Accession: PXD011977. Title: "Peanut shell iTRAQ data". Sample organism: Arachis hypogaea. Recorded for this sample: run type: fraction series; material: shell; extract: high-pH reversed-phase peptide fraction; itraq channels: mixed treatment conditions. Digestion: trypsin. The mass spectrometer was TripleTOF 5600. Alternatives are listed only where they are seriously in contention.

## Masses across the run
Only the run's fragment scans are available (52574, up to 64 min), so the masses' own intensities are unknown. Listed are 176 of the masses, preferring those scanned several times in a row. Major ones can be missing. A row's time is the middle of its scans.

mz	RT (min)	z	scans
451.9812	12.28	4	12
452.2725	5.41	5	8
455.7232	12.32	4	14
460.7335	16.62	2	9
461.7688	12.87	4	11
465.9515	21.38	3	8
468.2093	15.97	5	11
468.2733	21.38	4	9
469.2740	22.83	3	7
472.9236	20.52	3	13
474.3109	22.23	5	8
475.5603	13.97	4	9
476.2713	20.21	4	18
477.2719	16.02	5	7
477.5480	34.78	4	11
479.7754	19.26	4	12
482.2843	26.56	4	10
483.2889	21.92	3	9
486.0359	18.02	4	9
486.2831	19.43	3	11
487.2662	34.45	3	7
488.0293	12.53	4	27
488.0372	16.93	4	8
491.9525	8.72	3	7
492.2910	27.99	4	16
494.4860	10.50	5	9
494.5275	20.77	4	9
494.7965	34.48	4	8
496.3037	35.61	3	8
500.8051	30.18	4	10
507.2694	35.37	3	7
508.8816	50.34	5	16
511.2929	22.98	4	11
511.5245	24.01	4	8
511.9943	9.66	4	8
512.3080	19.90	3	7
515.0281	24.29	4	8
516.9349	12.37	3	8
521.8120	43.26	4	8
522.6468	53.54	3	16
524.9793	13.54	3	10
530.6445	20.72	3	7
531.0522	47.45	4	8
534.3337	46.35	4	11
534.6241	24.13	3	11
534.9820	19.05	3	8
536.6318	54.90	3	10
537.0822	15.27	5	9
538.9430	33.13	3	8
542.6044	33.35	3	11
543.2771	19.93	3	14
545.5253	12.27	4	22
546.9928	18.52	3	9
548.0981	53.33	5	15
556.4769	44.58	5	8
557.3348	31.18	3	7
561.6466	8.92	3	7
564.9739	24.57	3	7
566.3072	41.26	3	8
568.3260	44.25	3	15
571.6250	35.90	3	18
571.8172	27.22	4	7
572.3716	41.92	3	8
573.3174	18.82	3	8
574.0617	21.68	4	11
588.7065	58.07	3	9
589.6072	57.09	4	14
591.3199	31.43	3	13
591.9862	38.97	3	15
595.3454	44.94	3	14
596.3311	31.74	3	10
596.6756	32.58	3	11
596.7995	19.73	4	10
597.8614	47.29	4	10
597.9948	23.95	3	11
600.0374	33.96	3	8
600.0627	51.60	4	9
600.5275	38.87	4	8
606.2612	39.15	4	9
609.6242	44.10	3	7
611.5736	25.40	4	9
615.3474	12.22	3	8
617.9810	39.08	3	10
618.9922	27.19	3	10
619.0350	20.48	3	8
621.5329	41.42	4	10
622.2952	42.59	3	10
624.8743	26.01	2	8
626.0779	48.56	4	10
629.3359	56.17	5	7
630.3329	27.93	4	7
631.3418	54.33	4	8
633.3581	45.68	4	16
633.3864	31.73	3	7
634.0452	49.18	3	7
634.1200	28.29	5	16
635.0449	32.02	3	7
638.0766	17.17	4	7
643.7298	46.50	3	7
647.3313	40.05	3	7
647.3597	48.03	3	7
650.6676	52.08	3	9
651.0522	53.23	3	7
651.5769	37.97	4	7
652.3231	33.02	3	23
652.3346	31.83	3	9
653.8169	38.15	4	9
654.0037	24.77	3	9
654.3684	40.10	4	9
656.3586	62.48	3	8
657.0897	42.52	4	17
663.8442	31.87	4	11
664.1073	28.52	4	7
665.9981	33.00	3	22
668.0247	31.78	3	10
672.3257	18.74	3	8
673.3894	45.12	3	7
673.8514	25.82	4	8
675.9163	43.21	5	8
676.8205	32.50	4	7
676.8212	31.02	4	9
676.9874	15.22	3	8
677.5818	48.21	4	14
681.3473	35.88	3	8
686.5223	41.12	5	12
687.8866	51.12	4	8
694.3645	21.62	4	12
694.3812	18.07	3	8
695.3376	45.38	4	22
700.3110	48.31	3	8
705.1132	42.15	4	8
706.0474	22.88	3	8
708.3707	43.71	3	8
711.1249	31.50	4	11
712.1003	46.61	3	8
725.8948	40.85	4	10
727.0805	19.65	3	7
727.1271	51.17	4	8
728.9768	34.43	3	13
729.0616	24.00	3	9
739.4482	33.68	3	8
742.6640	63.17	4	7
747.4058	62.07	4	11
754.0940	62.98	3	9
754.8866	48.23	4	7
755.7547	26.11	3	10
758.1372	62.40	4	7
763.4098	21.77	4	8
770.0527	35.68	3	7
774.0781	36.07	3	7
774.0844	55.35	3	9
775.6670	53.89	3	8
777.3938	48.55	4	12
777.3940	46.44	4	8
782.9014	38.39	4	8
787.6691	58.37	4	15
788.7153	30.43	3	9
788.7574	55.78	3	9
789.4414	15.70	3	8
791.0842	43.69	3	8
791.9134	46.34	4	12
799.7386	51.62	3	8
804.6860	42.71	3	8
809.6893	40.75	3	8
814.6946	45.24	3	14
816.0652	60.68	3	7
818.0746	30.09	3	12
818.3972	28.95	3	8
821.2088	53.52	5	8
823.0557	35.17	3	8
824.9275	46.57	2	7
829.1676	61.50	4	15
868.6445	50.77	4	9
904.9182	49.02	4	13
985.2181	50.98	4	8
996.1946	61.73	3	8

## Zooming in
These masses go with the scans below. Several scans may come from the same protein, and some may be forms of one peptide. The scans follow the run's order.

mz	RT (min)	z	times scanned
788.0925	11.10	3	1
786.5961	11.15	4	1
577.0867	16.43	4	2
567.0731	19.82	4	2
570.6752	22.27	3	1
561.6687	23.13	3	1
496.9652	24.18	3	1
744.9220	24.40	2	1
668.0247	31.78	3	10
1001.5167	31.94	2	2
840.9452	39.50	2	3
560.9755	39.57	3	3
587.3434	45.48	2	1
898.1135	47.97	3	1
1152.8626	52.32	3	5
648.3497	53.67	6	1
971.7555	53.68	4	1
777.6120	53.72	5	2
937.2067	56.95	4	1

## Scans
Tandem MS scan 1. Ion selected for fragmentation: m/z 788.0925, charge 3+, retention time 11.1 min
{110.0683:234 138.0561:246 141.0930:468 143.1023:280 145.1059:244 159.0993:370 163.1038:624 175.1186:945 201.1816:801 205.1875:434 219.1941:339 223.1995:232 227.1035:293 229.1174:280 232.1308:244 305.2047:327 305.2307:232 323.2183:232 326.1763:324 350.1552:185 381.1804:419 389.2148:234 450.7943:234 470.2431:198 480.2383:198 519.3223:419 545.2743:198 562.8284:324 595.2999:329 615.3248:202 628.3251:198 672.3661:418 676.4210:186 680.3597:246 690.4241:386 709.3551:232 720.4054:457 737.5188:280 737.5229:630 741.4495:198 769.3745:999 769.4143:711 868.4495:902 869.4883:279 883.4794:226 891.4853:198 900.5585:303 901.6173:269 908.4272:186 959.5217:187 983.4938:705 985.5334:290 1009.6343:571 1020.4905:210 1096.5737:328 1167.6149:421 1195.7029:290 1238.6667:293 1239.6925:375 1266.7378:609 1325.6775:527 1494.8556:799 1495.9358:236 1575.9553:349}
Peak identities: y(1) at 175.1186, y(3) at 389.2148, y(7) at 769.3745, y(8) at 868.4495, y(9) at 983.4938, y(10) at 1096.5737, y(11) at 1167.6149, y(13) at 1325.6775, b(1) at 737.5188, b(2) at 900.5585, b(2)(2+) at 450.7943, b(3)(2+) at 519.3223, b(4)(2+) at 562.8284, b(5) at 1195.7029, b(6) at 1266.7378, b(7)(2+) at 690.4241, b(8) at 1494.8556, a(3) at 1009.6343, int. PGPE at 381.1804
ID: [iTRAQ8plex]-K[iTRAQ8plex]YHSAAIDVPGPEVDR
Confidence: 0.99
Protein: 3-cyanoalanine hydratase (Ahy_B03g066445, A0A445A437)

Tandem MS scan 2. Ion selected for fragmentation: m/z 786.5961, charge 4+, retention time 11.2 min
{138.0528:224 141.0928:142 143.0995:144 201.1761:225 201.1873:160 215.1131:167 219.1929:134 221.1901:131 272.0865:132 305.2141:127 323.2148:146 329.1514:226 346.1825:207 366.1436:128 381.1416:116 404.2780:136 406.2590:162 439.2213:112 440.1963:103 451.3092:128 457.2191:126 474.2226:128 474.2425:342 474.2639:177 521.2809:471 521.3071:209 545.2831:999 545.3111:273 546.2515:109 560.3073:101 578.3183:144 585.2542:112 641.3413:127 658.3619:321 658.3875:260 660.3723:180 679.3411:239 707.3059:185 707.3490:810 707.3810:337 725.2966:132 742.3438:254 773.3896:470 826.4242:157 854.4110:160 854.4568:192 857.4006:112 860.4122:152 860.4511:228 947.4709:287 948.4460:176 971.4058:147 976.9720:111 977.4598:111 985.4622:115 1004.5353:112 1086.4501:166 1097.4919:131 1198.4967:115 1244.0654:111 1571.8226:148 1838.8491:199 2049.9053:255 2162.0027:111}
Peak identities: y(3) at 346.1825, y(4) at 474.2425, y(5) at 545.2831, y(6) at 658.3619, y(7) at 773.3896, y(8) at 860.4122, y(9) at 947.4709, y(9)(2+) at 474.2226, b(1) at 406.2590, b(2) at 521.2809, b(3) at 578.3183, b(4) at 707.3490, b(5) at 854.4110, b(7) at 1097.4919, b(13) at 1838.8491, y(2)-NH3 at 215.1131, y(3)-NH3 at 329.1514, y(4)-NH3 at 457.2191, y(6)-NH3 at 641.3413, b(3)-H2O at 560.3073, b(15)-H2O at 2049.9053, a(5) at 826.4242, whole tag at 305.2141
ID: [iTRAQ8plex]-TDGEFQDNNLREN[Deamidated]NDESSDIAQNRG
Confidence: 0.35
Also possible: [iTRAQ8plex]-TDGEFQDNNLRENNDESSDIAQNRG via the M+1 peak (0.20); [iTRAQ8plex]-TDGEFQDNNLRENN[Deamidated]DESSDIAQNRG (0.15); [iTRAQ8plex]-TDGEFQDN[Deamidated]NLRENNDESSDIAQNRG (0.10)
Protein: RRM domain-containing protein (Ahy_A04g017532, A0A445DBC1)

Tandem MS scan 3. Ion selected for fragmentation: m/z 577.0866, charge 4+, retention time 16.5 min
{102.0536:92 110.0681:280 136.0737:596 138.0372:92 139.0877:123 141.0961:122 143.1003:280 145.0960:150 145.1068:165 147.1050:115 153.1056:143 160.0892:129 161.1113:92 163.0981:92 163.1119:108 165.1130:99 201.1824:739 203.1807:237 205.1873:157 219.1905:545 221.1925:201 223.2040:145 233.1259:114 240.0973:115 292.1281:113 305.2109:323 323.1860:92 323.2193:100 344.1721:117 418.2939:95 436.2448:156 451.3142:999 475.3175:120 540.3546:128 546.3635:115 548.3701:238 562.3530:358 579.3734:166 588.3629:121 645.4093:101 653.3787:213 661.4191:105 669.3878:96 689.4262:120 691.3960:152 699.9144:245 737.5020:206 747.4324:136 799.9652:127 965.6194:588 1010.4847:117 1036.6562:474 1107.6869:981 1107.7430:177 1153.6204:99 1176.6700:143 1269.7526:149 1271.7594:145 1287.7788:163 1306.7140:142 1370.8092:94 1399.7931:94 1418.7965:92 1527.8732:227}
Peak identities: y(1) at 451.3142, y(2) at 579.3734, b(1) at 737.5020, b(3) at 965.6194, b(4) at 1036.6562, b(5) at 1107.6869, b(7)(2+) at 699.9144, b(8) at 1527.8732, b(9)(2+) at 799.9652, y(2)-NH3 at 562.3530, y(3)-H2O at 689.4262, b(7)-NH3(2+) at 691.3960, imm. E at 102.0536, imm. Y at 136.0737, whole tag at 305.2109
ID: [iTRAQ8plex]-K[iTRAQ8plex]LDAAYQEAQQK[iTRAQ8plex]
Confidence: 0.99
Protein: YTH domain-containing family protein (Ahy_B03g063380, A0A444ZX60)

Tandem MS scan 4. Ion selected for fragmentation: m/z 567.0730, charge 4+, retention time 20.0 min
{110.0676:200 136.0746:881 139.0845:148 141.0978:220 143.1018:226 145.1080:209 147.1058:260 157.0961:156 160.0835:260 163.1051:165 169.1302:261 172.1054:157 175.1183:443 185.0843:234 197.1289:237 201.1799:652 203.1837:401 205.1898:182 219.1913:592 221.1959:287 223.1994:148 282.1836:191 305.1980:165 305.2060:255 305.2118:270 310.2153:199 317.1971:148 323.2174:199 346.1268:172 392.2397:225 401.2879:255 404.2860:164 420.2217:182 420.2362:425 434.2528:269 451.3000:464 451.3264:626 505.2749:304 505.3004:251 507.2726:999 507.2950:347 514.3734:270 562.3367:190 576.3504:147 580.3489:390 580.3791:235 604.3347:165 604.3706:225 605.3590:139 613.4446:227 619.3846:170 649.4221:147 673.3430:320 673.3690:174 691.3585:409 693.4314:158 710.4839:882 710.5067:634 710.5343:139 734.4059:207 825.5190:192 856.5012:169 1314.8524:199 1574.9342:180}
Peak identities: y(1) at 175.1183, y(3) at 401.2879, y(4) at 514.3734, y(5) at 613.4446, y(6) at 710.4839, y(7) at 825.5190, y(9) at 1314.8524, y(11) at 1574.9342, b(1) at 392.2397, b(2) at 507.2726, b(3) at 604.3347, b(4) at 691.3585, y(9)-NH3(2+) at 649.4221, b(4)-H2O at 673.3430, int. PVL at 310.2153, int. GK[iTRAQ8plex]D at 605.3590, int. EGK[iTRAQ8plex]D at 734.4059, whole tag at 305.2118
ID: [iTRAQ8plex]-SDPSMEGK[iTRAQ8plex]DPVLIIR
Confidence: 0.99
Protein: Benzyl alcohol O-benzoyltransferase (Ahy_B08g089998, A0A444XZD6)

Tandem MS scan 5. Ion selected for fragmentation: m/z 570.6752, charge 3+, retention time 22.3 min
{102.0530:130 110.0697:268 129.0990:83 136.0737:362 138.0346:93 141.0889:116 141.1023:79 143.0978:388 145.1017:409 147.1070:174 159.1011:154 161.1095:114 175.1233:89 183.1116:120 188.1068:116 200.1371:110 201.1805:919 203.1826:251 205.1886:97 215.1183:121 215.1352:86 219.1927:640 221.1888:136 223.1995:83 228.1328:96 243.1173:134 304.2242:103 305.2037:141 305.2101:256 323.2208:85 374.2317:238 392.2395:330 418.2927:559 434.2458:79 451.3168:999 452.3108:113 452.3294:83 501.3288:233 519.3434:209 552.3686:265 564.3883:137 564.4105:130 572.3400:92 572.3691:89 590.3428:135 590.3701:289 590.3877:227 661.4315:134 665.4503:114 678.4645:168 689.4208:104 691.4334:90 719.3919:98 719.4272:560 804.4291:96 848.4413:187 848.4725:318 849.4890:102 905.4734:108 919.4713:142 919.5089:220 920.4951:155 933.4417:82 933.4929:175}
Peak identities: y(1) at 451.3168, y(2) at 564.4105, b(1) at 418.2927, b(2) at 519.3434, b(3) at 590.3877, b(4) at 719.4272, b(5) at 848.4725, b(6) at 919.5089, y(3)-NH3 at 661.4315, b(2)-H2O at 501.3288, b(3)-H2O at 572.3691, a(4) at 691.4334
ID: [iTRAQ8plex]-LTAEEAINLK[iTRAQ8plex]
Confidence: 0.99
Protein: a variant or close relative of Cupin type-1 domain-containing protein (Ahy_B06g081675, A0A444YLR8)

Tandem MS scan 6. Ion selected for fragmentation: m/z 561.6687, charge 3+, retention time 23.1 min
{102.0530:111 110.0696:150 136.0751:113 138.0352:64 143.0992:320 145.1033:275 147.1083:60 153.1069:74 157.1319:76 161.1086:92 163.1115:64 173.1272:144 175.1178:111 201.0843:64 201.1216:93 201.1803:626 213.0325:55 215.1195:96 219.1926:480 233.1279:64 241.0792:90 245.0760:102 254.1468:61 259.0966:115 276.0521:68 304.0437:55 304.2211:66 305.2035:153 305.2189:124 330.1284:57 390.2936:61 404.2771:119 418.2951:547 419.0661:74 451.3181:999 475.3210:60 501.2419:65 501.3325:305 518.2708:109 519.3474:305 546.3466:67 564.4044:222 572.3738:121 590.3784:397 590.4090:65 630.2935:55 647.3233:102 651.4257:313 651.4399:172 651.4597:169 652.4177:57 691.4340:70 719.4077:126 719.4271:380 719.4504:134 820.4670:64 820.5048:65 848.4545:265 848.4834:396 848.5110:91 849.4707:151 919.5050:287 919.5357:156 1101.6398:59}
Peak identities: y(1) at 451.3181, y(2) at 564.4044, y(3) at 651.4399, b(1) at 418.2951, b(2) at 519.3474, b(3) at 590.3784, b(4) at 719.4271, b(5) at 848.4545, b(6) at 919.5050, b(2)-H2O at 501.3325, b(3)-H2O at 572.3738, a(4) at 691.4340, a(5) at 820.4670, int. AEE at 330.1284
ID: [iTRAQ8plex]-LTAEEAISLK[iTRAQ8plex]
Confidence: 0.99
Protein: Cupin type-1 domain-containing protein (Ahy_B06g081675, A0A444YLR8)

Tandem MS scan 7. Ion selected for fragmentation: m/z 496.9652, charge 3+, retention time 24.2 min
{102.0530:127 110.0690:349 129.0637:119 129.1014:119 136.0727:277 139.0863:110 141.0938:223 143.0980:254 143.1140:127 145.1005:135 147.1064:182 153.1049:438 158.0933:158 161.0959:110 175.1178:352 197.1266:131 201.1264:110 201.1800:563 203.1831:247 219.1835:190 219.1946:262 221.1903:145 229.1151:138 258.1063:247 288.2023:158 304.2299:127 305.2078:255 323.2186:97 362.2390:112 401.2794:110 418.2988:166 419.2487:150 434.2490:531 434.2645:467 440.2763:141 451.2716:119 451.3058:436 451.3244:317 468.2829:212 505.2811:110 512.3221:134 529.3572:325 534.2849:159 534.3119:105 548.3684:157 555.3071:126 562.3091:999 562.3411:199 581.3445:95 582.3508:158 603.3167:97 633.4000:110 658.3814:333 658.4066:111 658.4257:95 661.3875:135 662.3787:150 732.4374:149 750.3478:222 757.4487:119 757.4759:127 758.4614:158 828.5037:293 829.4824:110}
Peak identities: y(1) at 175.1178, y(2) at 288.2023, y(3) at 401.2794, y(5) at 658.3814, y(6) at 757.4487, y(7) at 828.5037, b(1) at 434.2490, b(2) at 562.3091, b(3) at 661.3875, y(1)-NH3 at 158.0933, y(4)-NH3 at 512.3221, a(2) at 534.3119, imm. E at 102.0530, whole tag at 305.2078
ID: [iTRAQ8plex]-EQVAVEQILR
Confidence: 0.99
Protein: MSP domain-containing protein (Ahy_A02g005812, A0A445E840)

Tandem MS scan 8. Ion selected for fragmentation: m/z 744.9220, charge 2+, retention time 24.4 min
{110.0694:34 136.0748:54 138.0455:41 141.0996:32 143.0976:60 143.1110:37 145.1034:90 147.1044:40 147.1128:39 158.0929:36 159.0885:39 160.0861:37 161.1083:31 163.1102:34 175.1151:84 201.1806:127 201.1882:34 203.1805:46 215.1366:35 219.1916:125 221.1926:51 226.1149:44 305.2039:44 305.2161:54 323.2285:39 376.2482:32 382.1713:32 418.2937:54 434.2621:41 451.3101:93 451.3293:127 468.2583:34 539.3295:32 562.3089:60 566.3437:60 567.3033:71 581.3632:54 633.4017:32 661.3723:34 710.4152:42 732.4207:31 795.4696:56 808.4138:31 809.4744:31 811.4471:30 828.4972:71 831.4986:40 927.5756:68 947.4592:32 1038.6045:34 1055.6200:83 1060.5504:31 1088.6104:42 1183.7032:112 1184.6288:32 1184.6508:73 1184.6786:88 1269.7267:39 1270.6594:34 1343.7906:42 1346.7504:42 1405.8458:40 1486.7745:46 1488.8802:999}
The same neutral mass as scan 7, in a different charge state and at about the same time. Recurring here: scan 7's b(2), b(3) and y(7).
Peak identities: y(7) at 828.4972, y(8) at 927.5756, y(9) at 1055.6200, b(1) at 434.2621, b(2) at 562.3089, b(3) at 661.3723, b(4) at 732.4207, b(5) at 831.4986, b(7) at 1088.6104, y(1)-NH3 at 158.0929, y(9)-NH3 at 1038.6045, b(8)-NH3 at 1184.6508, prec at 1488.8802, whole tag at 305.2161
ID: [iTRAQ8plex]-EQVAVEQILR
Confidence: 0.90
Protein: MSP domain-containing protein (Ahy_A02g005812, A0A445E840)

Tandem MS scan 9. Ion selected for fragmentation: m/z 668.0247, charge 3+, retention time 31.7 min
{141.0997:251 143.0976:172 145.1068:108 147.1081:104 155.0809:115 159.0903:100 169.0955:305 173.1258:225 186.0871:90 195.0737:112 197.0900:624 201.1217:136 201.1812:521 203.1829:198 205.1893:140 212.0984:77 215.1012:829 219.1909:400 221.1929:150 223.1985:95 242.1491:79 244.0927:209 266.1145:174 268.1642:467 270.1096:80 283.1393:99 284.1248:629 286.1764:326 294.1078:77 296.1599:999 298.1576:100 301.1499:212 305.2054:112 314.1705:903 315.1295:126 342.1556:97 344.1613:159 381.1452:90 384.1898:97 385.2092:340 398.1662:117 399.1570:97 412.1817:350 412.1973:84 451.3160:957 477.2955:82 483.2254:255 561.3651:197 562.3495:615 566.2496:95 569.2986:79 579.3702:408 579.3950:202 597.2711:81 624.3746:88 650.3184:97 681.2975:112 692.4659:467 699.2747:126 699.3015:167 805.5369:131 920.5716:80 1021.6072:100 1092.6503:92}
Peak identities: y(1) at 451.3160, y(2) at 579.3702, y(3) at 692.4659, y(4) at 805.5369, y(5) at 920.5716, y(6) at 1021.6072, y(7) at 1092.6503, b(2) at 215.1012, b(3) at 314.1705, b(4) at 385.2092, y(2)-H2O at 561.3651, y(2)-NH3 at 562.3495, b(2)-H2O at 197.0900, b(3)-H2O at 296.1599, b(7)-NH3 at 650.3184, a(3) at 286.1764, int. PA-CO at 141.0997, int. PA at 169.0955, int. TV-CO at 173.1258, int. AN at 186.0871, int. TV at 201.1217, int. LQ at 242.1491, int. DQ at 244.0927, int. ANP at 283.1393, int. PAD at 284.1248, int. QAT at 301.1499, int. ADQ at 315.1295, int. NPAD at 398.1662, int. PADQ at 412.1817
ID: [Acetyl]-ATVANPADQATDLLQK[iTRAQ8plex]
Confidence: 0.99
Protein: YTH domain-containing family protein (Ahy_B03g063380, A0A444ZX60)

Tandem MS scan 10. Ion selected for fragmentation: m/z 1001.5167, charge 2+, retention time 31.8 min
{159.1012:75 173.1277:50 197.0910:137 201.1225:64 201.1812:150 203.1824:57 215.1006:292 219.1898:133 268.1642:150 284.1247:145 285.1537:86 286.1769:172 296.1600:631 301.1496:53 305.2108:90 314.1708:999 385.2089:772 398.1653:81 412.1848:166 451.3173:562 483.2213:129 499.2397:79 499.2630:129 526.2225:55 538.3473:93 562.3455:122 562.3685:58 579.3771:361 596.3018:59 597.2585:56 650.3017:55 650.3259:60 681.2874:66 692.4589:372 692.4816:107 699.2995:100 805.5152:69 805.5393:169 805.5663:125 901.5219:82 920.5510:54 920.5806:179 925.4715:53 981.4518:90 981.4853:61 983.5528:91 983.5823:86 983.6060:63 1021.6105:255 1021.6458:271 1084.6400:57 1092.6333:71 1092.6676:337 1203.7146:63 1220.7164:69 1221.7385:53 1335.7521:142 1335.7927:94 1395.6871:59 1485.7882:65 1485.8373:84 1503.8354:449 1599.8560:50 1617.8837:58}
Same neutral mass as scan 9, in a different charge state and at about the same time. Shared peaks include scan 9's b(4), y(1), y(2), y(3), y(4), y(5), y(6) and y(7).
Peak identities: y(1) at 451.3173, y(2) at 579.3771, y(3) at 692.4589, y(4) at 805.5393, y(5) at 920.5806, y(6) at 1021.6105, y(7) at 1092.6676, y(8) at 1220.7164, y(9) at 1335.7521, y(11) at 1503.8354, y(12) at 1617.8837, b(2) at 215.1006, b(3) at 314.1708, b(4) at 385.2089, b(6) at 596.3018, b(10) at 981.4518, y(2)-NH3 at 562.3455, y(11)-H2O at 1485.8373, y(12)-H2O at 1599.8560, b(2)-H2O at 197.0910, b(3)-H2O at 296.1600, b(7)-NH3 at 650.3259, a(3) at 286.1769, int. TV-CO at 173.1277, int. TV at 201.1225, int. PAD at 284.1247, int. VAN at 285.1537, int. QAT at 301.1496, int. NPAD at 398.1653, int. PADQ at 412.1848, int. PADQA at 483.2213, whole tag at 305.2108
ID: [Acetyl]-ATVANPADQATDLLQK[iTRAQ8plex]
Confidence: 0.99
Protein: YTH domain-containing family protein (Ahy_B03g063380, A0A444ZX60)

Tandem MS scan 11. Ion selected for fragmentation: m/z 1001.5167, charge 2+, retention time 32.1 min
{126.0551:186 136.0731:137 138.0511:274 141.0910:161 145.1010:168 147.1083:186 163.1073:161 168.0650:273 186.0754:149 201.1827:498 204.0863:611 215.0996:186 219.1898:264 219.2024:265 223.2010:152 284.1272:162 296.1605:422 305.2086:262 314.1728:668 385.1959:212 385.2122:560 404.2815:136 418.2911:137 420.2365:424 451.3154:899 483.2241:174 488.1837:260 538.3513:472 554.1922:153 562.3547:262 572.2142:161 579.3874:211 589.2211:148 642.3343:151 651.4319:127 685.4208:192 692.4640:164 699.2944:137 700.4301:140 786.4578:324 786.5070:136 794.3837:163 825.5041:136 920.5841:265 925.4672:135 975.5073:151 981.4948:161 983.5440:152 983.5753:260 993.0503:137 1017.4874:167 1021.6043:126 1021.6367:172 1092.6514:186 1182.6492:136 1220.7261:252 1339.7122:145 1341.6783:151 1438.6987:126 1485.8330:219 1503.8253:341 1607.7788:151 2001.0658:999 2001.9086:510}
Same precursor as scan 10 and at about the same time. Shared peaks include scan 10's y(1), y(2), y(3), y(5), y(6), y(7), y(8) and y(11).
Peak identities: y(1) at 451.3154, y(2) at 579.3874, y(3) at 692.4640, y(5) at 920.5841, y(6) at 1021.6043, y(7) at 1092.6514, y(8) at 1220.7261, y(11) at 1503.8253, b(2) at 215.0996, b(3) at 314.1728, b(4) at 385.2122, y(2)-NH3 at 562.3547, y(11)-H2O at 1485.8330, b(3)-H2O at 296.1605, int. PAD at 284.1272, int. PADQA at 483.2241
ID: [Acetyl]-ATVANPADQATDLLQK[iTRAQ8plex]
Confidence: 0.99
Protein: YTH domain-containing family protein (Ahy_B03g063380, A0A444ZX60)

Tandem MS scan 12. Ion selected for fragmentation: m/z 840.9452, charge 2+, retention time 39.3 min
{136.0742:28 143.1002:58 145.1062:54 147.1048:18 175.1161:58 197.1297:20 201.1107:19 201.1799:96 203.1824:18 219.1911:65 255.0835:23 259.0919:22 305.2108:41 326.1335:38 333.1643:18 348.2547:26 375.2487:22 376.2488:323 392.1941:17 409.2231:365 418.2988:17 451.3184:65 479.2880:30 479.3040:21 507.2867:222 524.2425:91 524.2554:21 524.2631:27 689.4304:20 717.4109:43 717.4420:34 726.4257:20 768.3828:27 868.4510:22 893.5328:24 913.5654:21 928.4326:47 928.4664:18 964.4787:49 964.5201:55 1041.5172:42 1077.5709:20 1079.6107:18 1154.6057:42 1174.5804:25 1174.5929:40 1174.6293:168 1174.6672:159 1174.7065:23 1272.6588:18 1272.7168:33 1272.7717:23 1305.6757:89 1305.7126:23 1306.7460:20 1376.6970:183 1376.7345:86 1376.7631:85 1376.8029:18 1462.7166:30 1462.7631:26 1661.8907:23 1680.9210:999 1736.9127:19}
Peak identities: y(1) at 175.1161, y(3) at 409.2231, y(4) at 524.2425, y(6) at 768.3828, y(8) at 964.4787, y(9) at 1077.5709, y(10) at 1174.6293, y(11) at 1305.6757, b(1) at 376.2488, b(2) at 507.2867, b(6) at 913.5654, b(9) at 1272.7168, y(3)-NH3 at 392.1941, a(1) at 348.2547, a(2) at 479.2880, prec at 1680.9210, whole tag at 305.2108
ID: [iTRAQ8plex]-AMPLPVLMN[Deamidated]SFR
Confidence: 0.99
Protein: Cupin type-1 domain-containing protein (Ahy_B06g081675, A0A444YLR8)

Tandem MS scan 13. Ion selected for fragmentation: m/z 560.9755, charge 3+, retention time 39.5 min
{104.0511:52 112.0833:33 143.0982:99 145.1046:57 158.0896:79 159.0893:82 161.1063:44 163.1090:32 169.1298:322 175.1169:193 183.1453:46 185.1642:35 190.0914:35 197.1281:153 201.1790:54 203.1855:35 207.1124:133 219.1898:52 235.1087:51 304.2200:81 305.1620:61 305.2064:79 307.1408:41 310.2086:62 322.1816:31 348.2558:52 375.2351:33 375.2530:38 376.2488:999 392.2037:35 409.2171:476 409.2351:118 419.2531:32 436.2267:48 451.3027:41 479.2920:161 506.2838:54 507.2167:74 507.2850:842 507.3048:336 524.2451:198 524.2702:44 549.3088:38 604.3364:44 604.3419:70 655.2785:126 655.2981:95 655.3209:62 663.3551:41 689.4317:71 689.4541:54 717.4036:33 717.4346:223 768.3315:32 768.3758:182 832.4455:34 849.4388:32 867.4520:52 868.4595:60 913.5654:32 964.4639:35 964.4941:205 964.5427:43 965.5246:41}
Same neutral mass as scan 12, in a different charge state and at about the same time. Recurring here: scan 12's b(1), b(2), b(6), y(1), y(3), y(4), y(6) and y(8).
Peak identities: y(1) at 175.1169, y(2) at 322.1816, y(3) at 409.2171, y(4) at 524.2451, y(5) at 655.2785, y(6) at 768.3758, y(7) at 867.4520, y(8) at 964.4941, b(1) at 376.2488, b(2) at 507.2850, b(3) at 604.3419, b(4) at 717.4346, b(6) at 913.5654, y(1)-NH3 at 158.0896, y(2)-NH3 at 305.1620, y(4)-NH3 at 507.2167, y(7)-H2O at 849.4388, a(1) at 348.2558, a(2) at 479.2920, a(4) at 689.4317, int. PV at 197.1281, int. SF-CO at 207.1124, int. SF at 235.1087, imm. M at 104.0511
ID: [iTRAQ8plex]-AMPLPVLMN[Deamidated]SFR
Confidence: 0.99
Protein: Cupin type-1 domain-containing protein (Ahy_B06g081675, A0A444YLR8)

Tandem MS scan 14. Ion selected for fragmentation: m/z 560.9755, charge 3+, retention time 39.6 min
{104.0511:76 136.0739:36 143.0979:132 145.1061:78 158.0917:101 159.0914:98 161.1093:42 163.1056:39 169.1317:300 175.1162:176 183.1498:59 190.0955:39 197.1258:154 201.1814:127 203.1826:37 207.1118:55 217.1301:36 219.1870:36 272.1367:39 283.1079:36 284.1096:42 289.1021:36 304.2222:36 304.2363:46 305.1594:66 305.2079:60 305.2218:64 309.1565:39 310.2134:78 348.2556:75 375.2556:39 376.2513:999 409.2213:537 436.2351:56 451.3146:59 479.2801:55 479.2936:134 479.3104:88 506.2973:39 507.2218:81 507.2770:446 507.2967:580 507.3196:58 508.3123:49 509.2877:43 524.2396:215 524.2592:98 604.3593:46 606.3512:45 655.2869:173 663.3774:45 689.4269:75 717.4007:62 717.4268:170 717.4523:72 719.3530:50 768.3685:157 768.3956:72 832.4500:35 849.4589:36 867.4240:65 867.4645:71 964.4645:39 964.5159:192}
The same precursor as scan 13 and at about the same time. The peaks in common include scan 13's b(1), b(2), b(4), y(1), y(3), y(4), y(5) and y(6).
Peak identities: y(1) at 175.1162, y(3) at 409.2213, y(4) at 524.2396, y(5) at 655.2869, y(6) at 768.3685, y(7) at 867.4240, b(1) at 376.2513, b(2) at 507.2967, b(4) at 717.4268, y(1)-NH3 at 158.0917, y(2)-NH3 at 305.1594, y(4)-NH3 at 507.2218, a(1) at 348.2556, a(2) at 479.2936, a(4) at 689.4269, int. LPV at 310.2134, imm. M at 104.0511
ID: [iTRAQ8plex]-AMPLPVLMN[Deamidated]SFR
Confidence: 0.99
Protein: Cupin type-1 domain-containing protein (Ahy_B06g081675, A0A444YLR8)

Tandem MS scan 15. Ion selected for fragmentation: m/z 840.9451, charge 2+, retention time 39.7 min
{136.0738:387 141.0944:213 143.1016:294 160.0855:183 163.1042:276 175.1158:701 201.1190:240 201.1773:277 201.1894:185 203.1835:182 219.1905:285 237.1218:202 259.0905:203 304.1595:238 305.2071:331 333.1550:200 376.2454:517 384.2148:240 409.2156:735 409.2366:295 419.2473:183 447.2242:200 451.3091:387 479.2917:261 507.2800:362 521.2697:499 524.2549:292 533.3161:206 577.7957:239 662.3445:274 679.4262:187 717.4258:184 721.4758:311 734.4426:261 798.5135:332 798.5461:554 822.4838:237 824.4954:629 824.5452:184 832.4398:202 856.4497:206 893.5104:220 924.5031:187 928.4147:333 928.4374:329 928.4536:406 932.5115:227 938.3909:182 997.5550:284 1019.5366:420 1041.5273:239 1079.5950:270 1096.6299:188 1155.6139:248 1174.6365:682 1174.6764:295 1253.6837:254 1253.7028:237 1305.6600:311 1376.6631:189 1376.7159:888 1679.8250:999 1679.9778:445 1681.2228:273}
Same precursor as scan 12 and at about the same time. Shared peaks include scan 12's b(1), b(2), y(1), y(3), y(4), y(10) and y(11).
Peak identities: y(1) at 175.1158, y(3) at 409.2156, y(4) at 524.2549, y(10) at 1174.6365, y(11) at 1305.6600, b(1) at 376.2454, b(2) at 507.2800, b(4) at 717.4258, a(2) at 479.2917, prec-NH3(2+) at 832.4398
ID: [iTRAQ8plex]-AMPLPVLMN[Deamidated]SFR
Confidence: 0.98
Protein: Cupin type-1 domain-containing protein (Ahy_B06g081675, A0A444YLR8)

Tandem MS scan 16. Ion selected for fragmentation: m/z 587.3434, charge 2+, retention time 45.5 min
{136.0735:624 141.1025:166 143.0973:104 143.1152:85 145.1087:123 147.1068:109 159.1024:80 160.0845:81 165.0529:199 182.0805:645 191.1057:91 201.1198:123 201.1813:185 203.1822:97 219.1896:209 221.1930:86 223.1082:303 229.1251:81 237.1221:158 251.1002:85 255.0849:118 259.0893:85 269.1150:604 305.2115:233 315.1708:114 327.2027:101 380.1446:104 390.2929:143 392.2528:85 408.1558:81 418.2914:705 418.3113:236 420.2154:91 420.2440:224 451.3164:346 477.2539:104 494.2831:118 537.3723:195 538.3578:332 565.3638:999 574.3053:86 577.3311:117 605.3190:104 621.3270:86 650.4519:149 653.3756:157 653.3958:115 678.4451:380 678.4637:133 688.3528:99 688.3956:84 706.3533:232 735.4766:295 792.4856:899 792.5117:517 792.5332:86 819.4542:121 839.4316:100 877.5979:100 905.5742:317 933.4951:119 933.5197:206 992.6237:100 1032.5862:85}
Peak identities: y(1) at 182.0805, y(2) at 269.1150, b(1) at 418.2914, b(2) at 565.3638, b(3) at 678.4451, b(4) at 735.4766, b(5) at 792.4856, b(6) at 905.5742, b(7) at 992.6237, y(2)-H2O at 251.1002, a(2) at 537.3723, a(3) at 650.4519, imm. Y at 136.0735, whole tag at 305.2115
ID: [iTRAQ8plex]-LFIGGLSY
Confidence: 0.50
Also possible: [iTRAQ8plex]-LFIGGISY (0.50)
Leucine and isoleucine cannot be told apart here.
Protein: RRM domain-containing protein (Ahy_A04g017532, A0A445DBC1)

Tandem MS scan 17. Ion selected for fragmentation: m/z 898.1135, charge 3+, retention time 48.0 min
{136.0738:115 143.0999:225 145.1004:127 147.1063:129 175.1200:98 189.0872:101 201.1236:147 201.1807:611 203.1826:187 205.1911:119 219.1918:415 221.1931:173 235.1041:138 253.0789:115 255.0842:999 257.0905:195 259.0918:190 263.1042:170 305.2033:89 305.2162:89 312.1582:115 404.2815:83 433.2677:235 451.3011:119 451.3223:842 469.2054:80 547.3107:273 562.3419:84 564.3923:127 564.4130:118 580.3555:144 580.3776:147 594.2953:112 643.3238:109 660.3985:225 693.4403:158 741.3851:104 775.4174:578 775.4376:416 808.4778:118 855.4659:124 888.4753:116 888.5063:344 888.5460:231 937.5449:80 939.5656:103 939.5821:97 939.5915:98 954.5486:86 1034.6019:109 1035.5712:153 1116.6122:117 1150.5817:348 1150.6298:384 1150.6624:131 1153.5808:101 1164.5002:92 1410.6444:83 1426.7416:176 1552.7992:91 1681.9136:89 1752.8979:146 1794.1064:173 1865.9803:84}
Peak identities: y(1) at 451.3223, y(2) at 580.3555, y(3) at 693.4403, y(4) at 808.4778, y(7) at 1153.5808, b(1) at 433.2677, b(2) at 547.3107, b(3) at 660.3985, b(4) at 775.4174, b(5) at 888.5063, b(6) at 1035.5712, b(7) at 1150.5817, y(2)-H2O at 562.3419
ID: [iTRAQ8plex]-QNIDIFDFELSEEDLEK[iTRAQ8plex]
Confidence: 0.99
Protein: NADP-dependent oxidoreductase domain-containing protein (Ahy_A05g022678, A0A445D194)

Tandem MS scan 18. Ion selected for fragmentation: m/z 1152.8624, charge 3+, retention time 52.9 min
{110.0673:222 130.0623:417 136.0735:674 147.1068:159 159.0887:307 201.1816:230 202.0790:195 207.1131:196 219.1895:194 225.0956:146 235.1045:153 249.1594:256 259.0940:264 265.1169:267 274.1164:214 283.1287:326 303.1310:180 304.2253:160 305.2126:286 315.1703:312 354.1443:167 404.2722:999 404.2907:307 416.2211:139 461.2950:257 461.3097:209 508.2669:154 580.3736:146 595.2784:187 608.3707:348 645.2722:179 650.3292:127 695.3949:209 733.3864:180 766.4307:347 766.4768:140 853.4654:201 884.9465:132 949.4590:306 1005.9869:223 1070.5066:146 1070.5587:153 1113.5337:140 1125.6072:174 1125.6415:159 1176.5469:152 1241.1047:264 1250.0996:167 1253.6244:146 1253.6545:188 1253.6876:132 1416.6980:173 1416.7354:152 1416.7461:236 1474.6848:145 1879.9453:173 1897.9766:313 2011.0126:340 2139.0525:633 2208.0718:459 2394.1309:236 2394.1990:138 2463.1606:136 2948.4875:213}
Peak identities: nothing assigned
ID: no confident match

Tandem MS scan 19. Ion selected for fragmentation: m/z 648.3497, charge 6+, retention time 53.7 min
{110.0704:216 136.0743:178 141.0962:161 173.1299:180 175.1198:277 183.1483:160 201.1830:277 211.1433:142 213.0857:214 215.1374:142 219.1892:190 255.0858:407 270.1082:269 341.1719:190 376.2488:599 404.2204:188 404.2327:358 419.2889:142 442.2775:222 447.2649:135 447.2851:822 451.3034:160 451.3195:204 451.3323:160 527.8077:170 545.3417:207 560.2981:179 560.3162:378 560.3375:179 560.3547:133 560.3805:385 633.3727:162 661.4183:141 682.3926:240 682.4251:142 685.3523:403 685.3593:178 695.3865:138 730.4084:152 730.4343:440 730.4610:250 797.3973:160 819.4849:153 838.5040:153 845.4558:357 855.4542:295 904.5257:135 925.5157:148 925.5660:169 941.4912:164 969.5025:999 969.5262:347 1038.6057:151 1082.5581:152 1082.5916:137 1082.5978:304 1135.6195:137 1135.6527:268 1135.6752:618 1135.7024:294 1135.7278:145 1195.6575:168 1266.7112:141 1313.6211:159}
Peak identities: y(1) at 175.1198, y(5) at 545.3417, y(6) at 682.3926, y(8) at 838.5040, y(9) at 925.5157, y(10) at 1038.6057, y(11) at 1135.6527, b(1) at 442.2775, b(4) at 685.3593, b(6) at 855.4542, b(7) at 969.5025, b(8) at 1082.5916, b(9) at 1195.6575, b(10) at 1266.7112, int. GPD at 270.1082, imm. H at 110.0704
ID: [iTRAQ8plex]-HAGDLGNILAGPDGVAEISITDSQIPLSGVHSILGR via the M+1 peak
Confidence: 0.85
Protein: Superoxide dismutase [Cu-Zn] (Ahy_B10g106154, A0A444XAB7)

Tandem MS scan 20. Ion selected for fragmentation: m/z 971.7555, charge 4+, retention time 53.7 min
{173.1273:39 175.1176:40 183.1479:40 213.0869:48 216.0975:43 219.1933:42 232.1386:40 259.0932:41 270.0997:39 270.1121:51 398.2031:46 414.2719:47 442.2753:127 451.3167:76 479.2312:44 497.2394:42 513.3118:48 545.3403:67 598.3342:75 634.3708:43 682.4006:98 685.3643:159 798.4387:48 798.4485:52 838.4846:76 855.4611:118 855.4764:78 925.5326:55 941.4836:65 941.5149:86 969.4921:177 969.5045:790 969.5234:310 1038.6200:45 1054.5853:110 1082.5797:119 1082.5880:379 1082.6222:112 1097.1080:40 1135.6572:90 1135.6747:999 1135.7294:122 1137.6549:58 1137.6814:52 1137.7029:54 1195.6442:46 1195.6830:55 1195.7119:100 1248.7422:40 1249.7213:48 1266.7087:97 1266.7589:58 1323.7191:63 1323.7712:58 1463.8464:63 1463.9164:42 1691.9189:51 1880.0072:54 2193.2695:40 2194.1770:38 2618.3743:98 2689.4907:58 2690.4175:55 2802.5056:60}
Peak identities: y(1) at 175.1176, y(2) at 232.1386, y(5) at 545.3403, y(6) at 682.4006, y(8) at 838.4846, y(9) at 925.5326, y(10) at 1038.6200, y(11) at 1135.6572, y(12) at 1248.7422, y(14) at 1463.8464, y(18) at 1880.0072, y(21)(2+) at 1097.1080, y(26) at 2618.3743, y(28) at 2802.5056, b(1) at 442.2753, b(2) at 513.3118, b(4) at 685.3643, b(5) at 798.4387, b(6) at 855.4611, b(7) at 969.5045, b(8) at 1082.5880, b(9) at 1195.6830, b(9)(2+) at 598.3342, b(10) at 1266.7087, b(11) at 1323.7191, b(15) at 1691.9189, a(1) at 414.2719, a(7) at 941.5149, int. PD at 213.0869, int. SQ at 216.0975
ID: [iTRAQ8plex]-HAGDLGNILAGPDGVAEISITDSQIPLSGVHSILGR
Confidence: 0.99
Protein: Superoxide dismutase [Cu-Zn] (Ahy_B10g106154, A0A444XAB7)

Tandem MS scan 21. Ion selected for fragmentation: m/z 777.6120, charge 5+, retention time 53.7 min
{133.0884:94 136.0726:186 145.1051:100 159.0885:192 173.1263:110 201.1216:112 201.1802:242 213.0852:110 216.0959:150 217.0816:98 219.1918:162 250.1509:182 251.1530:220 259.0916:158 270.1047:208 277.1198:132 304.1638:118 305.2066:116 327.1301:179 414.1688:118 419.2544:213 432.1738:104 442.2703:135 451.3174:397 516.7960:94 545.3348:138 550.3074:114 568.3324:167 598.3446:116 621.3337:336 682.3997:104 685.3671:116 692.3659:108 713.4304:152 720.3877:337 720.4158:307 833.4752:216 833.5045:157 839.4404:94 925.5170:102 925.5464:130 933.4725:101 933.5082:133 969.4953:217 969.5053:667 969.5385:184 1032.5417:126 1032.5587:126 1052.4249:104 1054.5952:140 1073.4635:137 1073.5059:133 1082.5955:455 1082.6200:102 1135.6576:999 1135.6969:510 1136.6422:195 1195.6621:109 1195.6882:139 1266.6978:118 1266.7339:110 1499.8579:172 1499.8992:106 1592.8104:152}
Same neutral mass as scan 20, in a different charge state and at about the same time. The peaks in common include that scan's b(8), b(9), b(9)(2+), b(10), y(5), y(6), y(9) and y(11).
Peak identities: y(5) at 545.3348, y(6) at 682.3997, y(9) at 925.5170, y(11) at 1135.6576, y(11)(2+) at 568.3324, b(1) at 442.2703, b(4) at 685.3671, b(7) at 969.5053, b(8) at 1082.5955, b(9) at 1195.6621, b(9)(2+) at 598.3446, b(10) at 1266.6978, b(14) at 1592.8104, a(8) at 1054.5952, int. GPDG at 327.1301, int. TDSQ at 432.1738
ID: [iTRAQ8plex]-HAGDLGNILAGPDGVAEISITDSQIPLSGVHSILGR
Confidence: 0.90
Protein: Superoxide dismutase [Cu-Zn] (Ahy_B10g106154, A0A444XAB7)

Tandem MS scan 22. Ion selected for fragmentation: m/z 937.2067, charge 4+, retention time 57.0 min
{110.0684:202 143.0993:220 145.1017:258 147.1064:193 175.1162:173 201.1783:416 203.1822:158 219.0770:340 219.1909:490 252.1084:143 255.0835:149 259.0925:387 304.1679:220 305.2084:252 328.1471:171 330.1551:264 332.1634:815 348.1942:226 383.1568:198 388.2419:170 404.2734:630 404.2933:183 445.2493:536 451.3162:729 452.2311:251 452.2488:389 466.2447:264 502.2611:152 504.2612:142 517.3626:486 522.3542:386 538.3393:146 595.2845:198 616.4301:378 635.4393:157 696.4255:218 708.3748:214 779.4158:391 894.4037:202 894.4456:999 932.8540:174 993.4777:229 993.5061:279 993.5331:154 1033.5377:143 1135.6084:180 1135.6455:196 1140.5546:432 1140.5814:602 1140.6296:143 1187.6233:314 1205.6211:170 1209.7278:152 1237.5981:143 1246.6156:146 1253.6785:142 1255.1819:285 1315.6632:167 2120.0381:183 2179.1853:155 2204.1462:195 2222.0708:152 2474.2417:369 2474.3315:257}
Peak identities: y(1) at 175.1162, y(4) at 466.2447, y(5) at 595.2845, y(6) at 708.3748, y(7) at 779.4158, y(8) at 894.4456, y(9) at 993.5061, y(10) at 1140.5814, y(11) at 1253.6785, b(1) at 452.2488, b(17) at 2120.0381, b(21)(2+) at 1246.6156, b(21)-H2O at 2474.2417, b(21)-H2O(2+) at 1237.5981, int. SIF at 348.1942
ID: [iTRAQ8plex]-M[Oxidation]PVLGMGTSVENRPSNETLASIFVDAIEAGYR via the M+1 peak
Confidence: 0.40
Also possible: [iTRAQ8plex]-M[Oxidation]PVLGMGTSVENRPSN[Deamidated]ETLASIFVDAIEAGYR (0.15); [iTRAQ8plex]-M[Oxidation]PVLGMGTSVEN[Deamidated]RPSNETLASIFVDAIEAGYR (0.15); [iTRAQ8plex]-M[Oxidation]PVLGMGTSVENR[Deamidated]PSNETLASIFVDAIEAGYR (0.10)
Protein: NADP-dependent oxidoreductase domain-containing protein (Ahy_A05g022678, A0A445D194), if the peptide is right

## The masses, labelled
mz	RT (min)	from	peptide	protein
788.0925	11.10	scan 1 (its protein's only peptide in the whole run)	[iTRAQ8plex]-K[iTRAQ8plex]YHSAAIDVPGPEVDR	3-cyanoalanine hydratase (A0A445A437) (rests on one peptide)
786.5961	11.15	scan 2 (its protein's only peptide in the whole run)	[iTRAQ8plex]-TDGEFQDNNLREN[Deamidated]NDESSDIAQNRG (modification uncertain)	RRM domain-containing protein (A0A445DBC1) (rests on one peptide)
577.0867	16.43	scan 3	[iTRAQ8plex]-K[iTRAQ8plex]LDAAYQEAQQK[iTRAQ8plex]	YTH domain-containing family protein (A0A444ZX60)
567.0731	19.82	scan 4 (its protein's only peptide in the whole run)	[iTRAQ8plex]-SDPSMEGK[iTRAQ8plex]DPVLIIR	Benzyl alcohol O-benzoyltransferase (A0A444XZD6) (rests on one peptide)
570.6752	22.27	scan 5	[iTRAQ8plex]-LTAEEAINLK[iTRAQ8plex]	a variant or close relative of Cupin type-1 domain-containing protein (A0A444YLR8)
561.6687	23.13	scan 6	[iTRAQ8plex]-LTAEEAISLK[iTRAQ8plex]	Cupin type-1 domain-containing protein (A0A444YLR8)
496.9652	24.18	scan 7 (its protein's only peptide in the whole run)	[iTRAQ8plex]-EQVAVEQILR	MSP domain-containing protein (A0A445E840) (rests on one peptide)
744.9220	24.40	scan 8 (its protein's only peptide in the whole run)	[iTRAQ8plex]-EQVAVEQILR	MSP domain-containing protein (A0A445E840) (rests on one peptide)
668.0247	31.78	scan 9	[Acetyl]-ATVANPADQATDLLQK[iTRAQ8plex]	YTH domain-containing family protein (A0A444ZX60)
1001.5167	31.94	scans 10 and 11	[Acetyl]-ATVANPADQATDLLQK[iTRAQ8plex]	YTH domain-containing family protein (A0A444ZX60)
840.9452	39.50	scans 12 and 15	[iTRAQ8plex]-AMPLPVLMN[Deamidated]SFR	Cupin type-1 domain-containing protein (A0A444YLR8)
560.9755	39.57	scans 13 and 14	[iTRAQ8plex]-AMPLPVLMN[Deamidated]SFR	Cupin type-1 domain-containing protein (A0A444YLR8)
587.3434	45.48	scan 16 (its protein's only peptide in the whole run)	[iTRAQ8plex]-LFIGGLSY (I or L uncertain)	RRM domain-containing protein (A0A445DBC1) (rests on one peptide)
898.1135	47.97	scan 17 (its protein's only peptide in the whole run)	[iTRAQ8plex]-QNIDIFDFELSEEDLEK[iTRAQ8plex]	NADP-dependent oxidoreductase domain-containing protein (A0A445D194) (rests on one peptide)
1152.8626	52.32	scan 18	unknown	-
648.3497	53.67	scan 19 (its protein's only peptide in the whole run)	[iTRAQ8plex]-HAGDLGNILAGPDGVAEISITDSQIPLSGVHSILGR via the M+1 peak	Superoxide dismutase [Cu-Zn] (A0A444XAB7) (rests on one peptide)
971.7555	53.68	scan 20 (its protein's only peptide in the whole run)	[iTRAQ8plex]-HAGDLGNILAGPDGVAEISITDSQIPLSGVHSILGR	Superoxide dismutase [Cu-Zn] (A0A444XAB7) (rests on one peptide)
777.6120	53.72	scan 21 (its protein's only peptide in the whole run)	[iTRAQ8plex]-HAGDLGNILAGPDGVAEISITDSQIPLSGVHSILGR	Superoxide dismutase [Cu-Zn] (A0A444XAB7) (rests on one peptide)
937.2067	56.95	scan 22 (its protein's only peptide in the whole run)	[iTRAQ8plex]-M[Oxidation]PVLGMGTSVENRPSNETLASIFVDAIEAGYR via the M+1 peak (only a guess)	NADP-dependent oxidoreductase domain-containing protein (A0A445D194), if the peptide is right (rests on one peptide)

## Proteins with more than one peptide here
- Scans 2 and 16: 2 peptides of RRM domain-containing protein (Ahy_A04g017532, A0A445DBC1). These scans cover residues 42-49 and 261-285 of its 285 residues.
- Scans 3, 9, 10 and 11: 2 peptides of YTH domain-containing family protein (Ahy_B03g063380, A0A444ZX60). These scans cover residues 2-17 and 465-476 of its 692 residues.
- Scans 5, 6, 12, 13, 14 and 15: 3 peptides of Cupin type-1 domain-containing protein (Ahy_B06g081675, A0A444YLR8) or of its close relatives.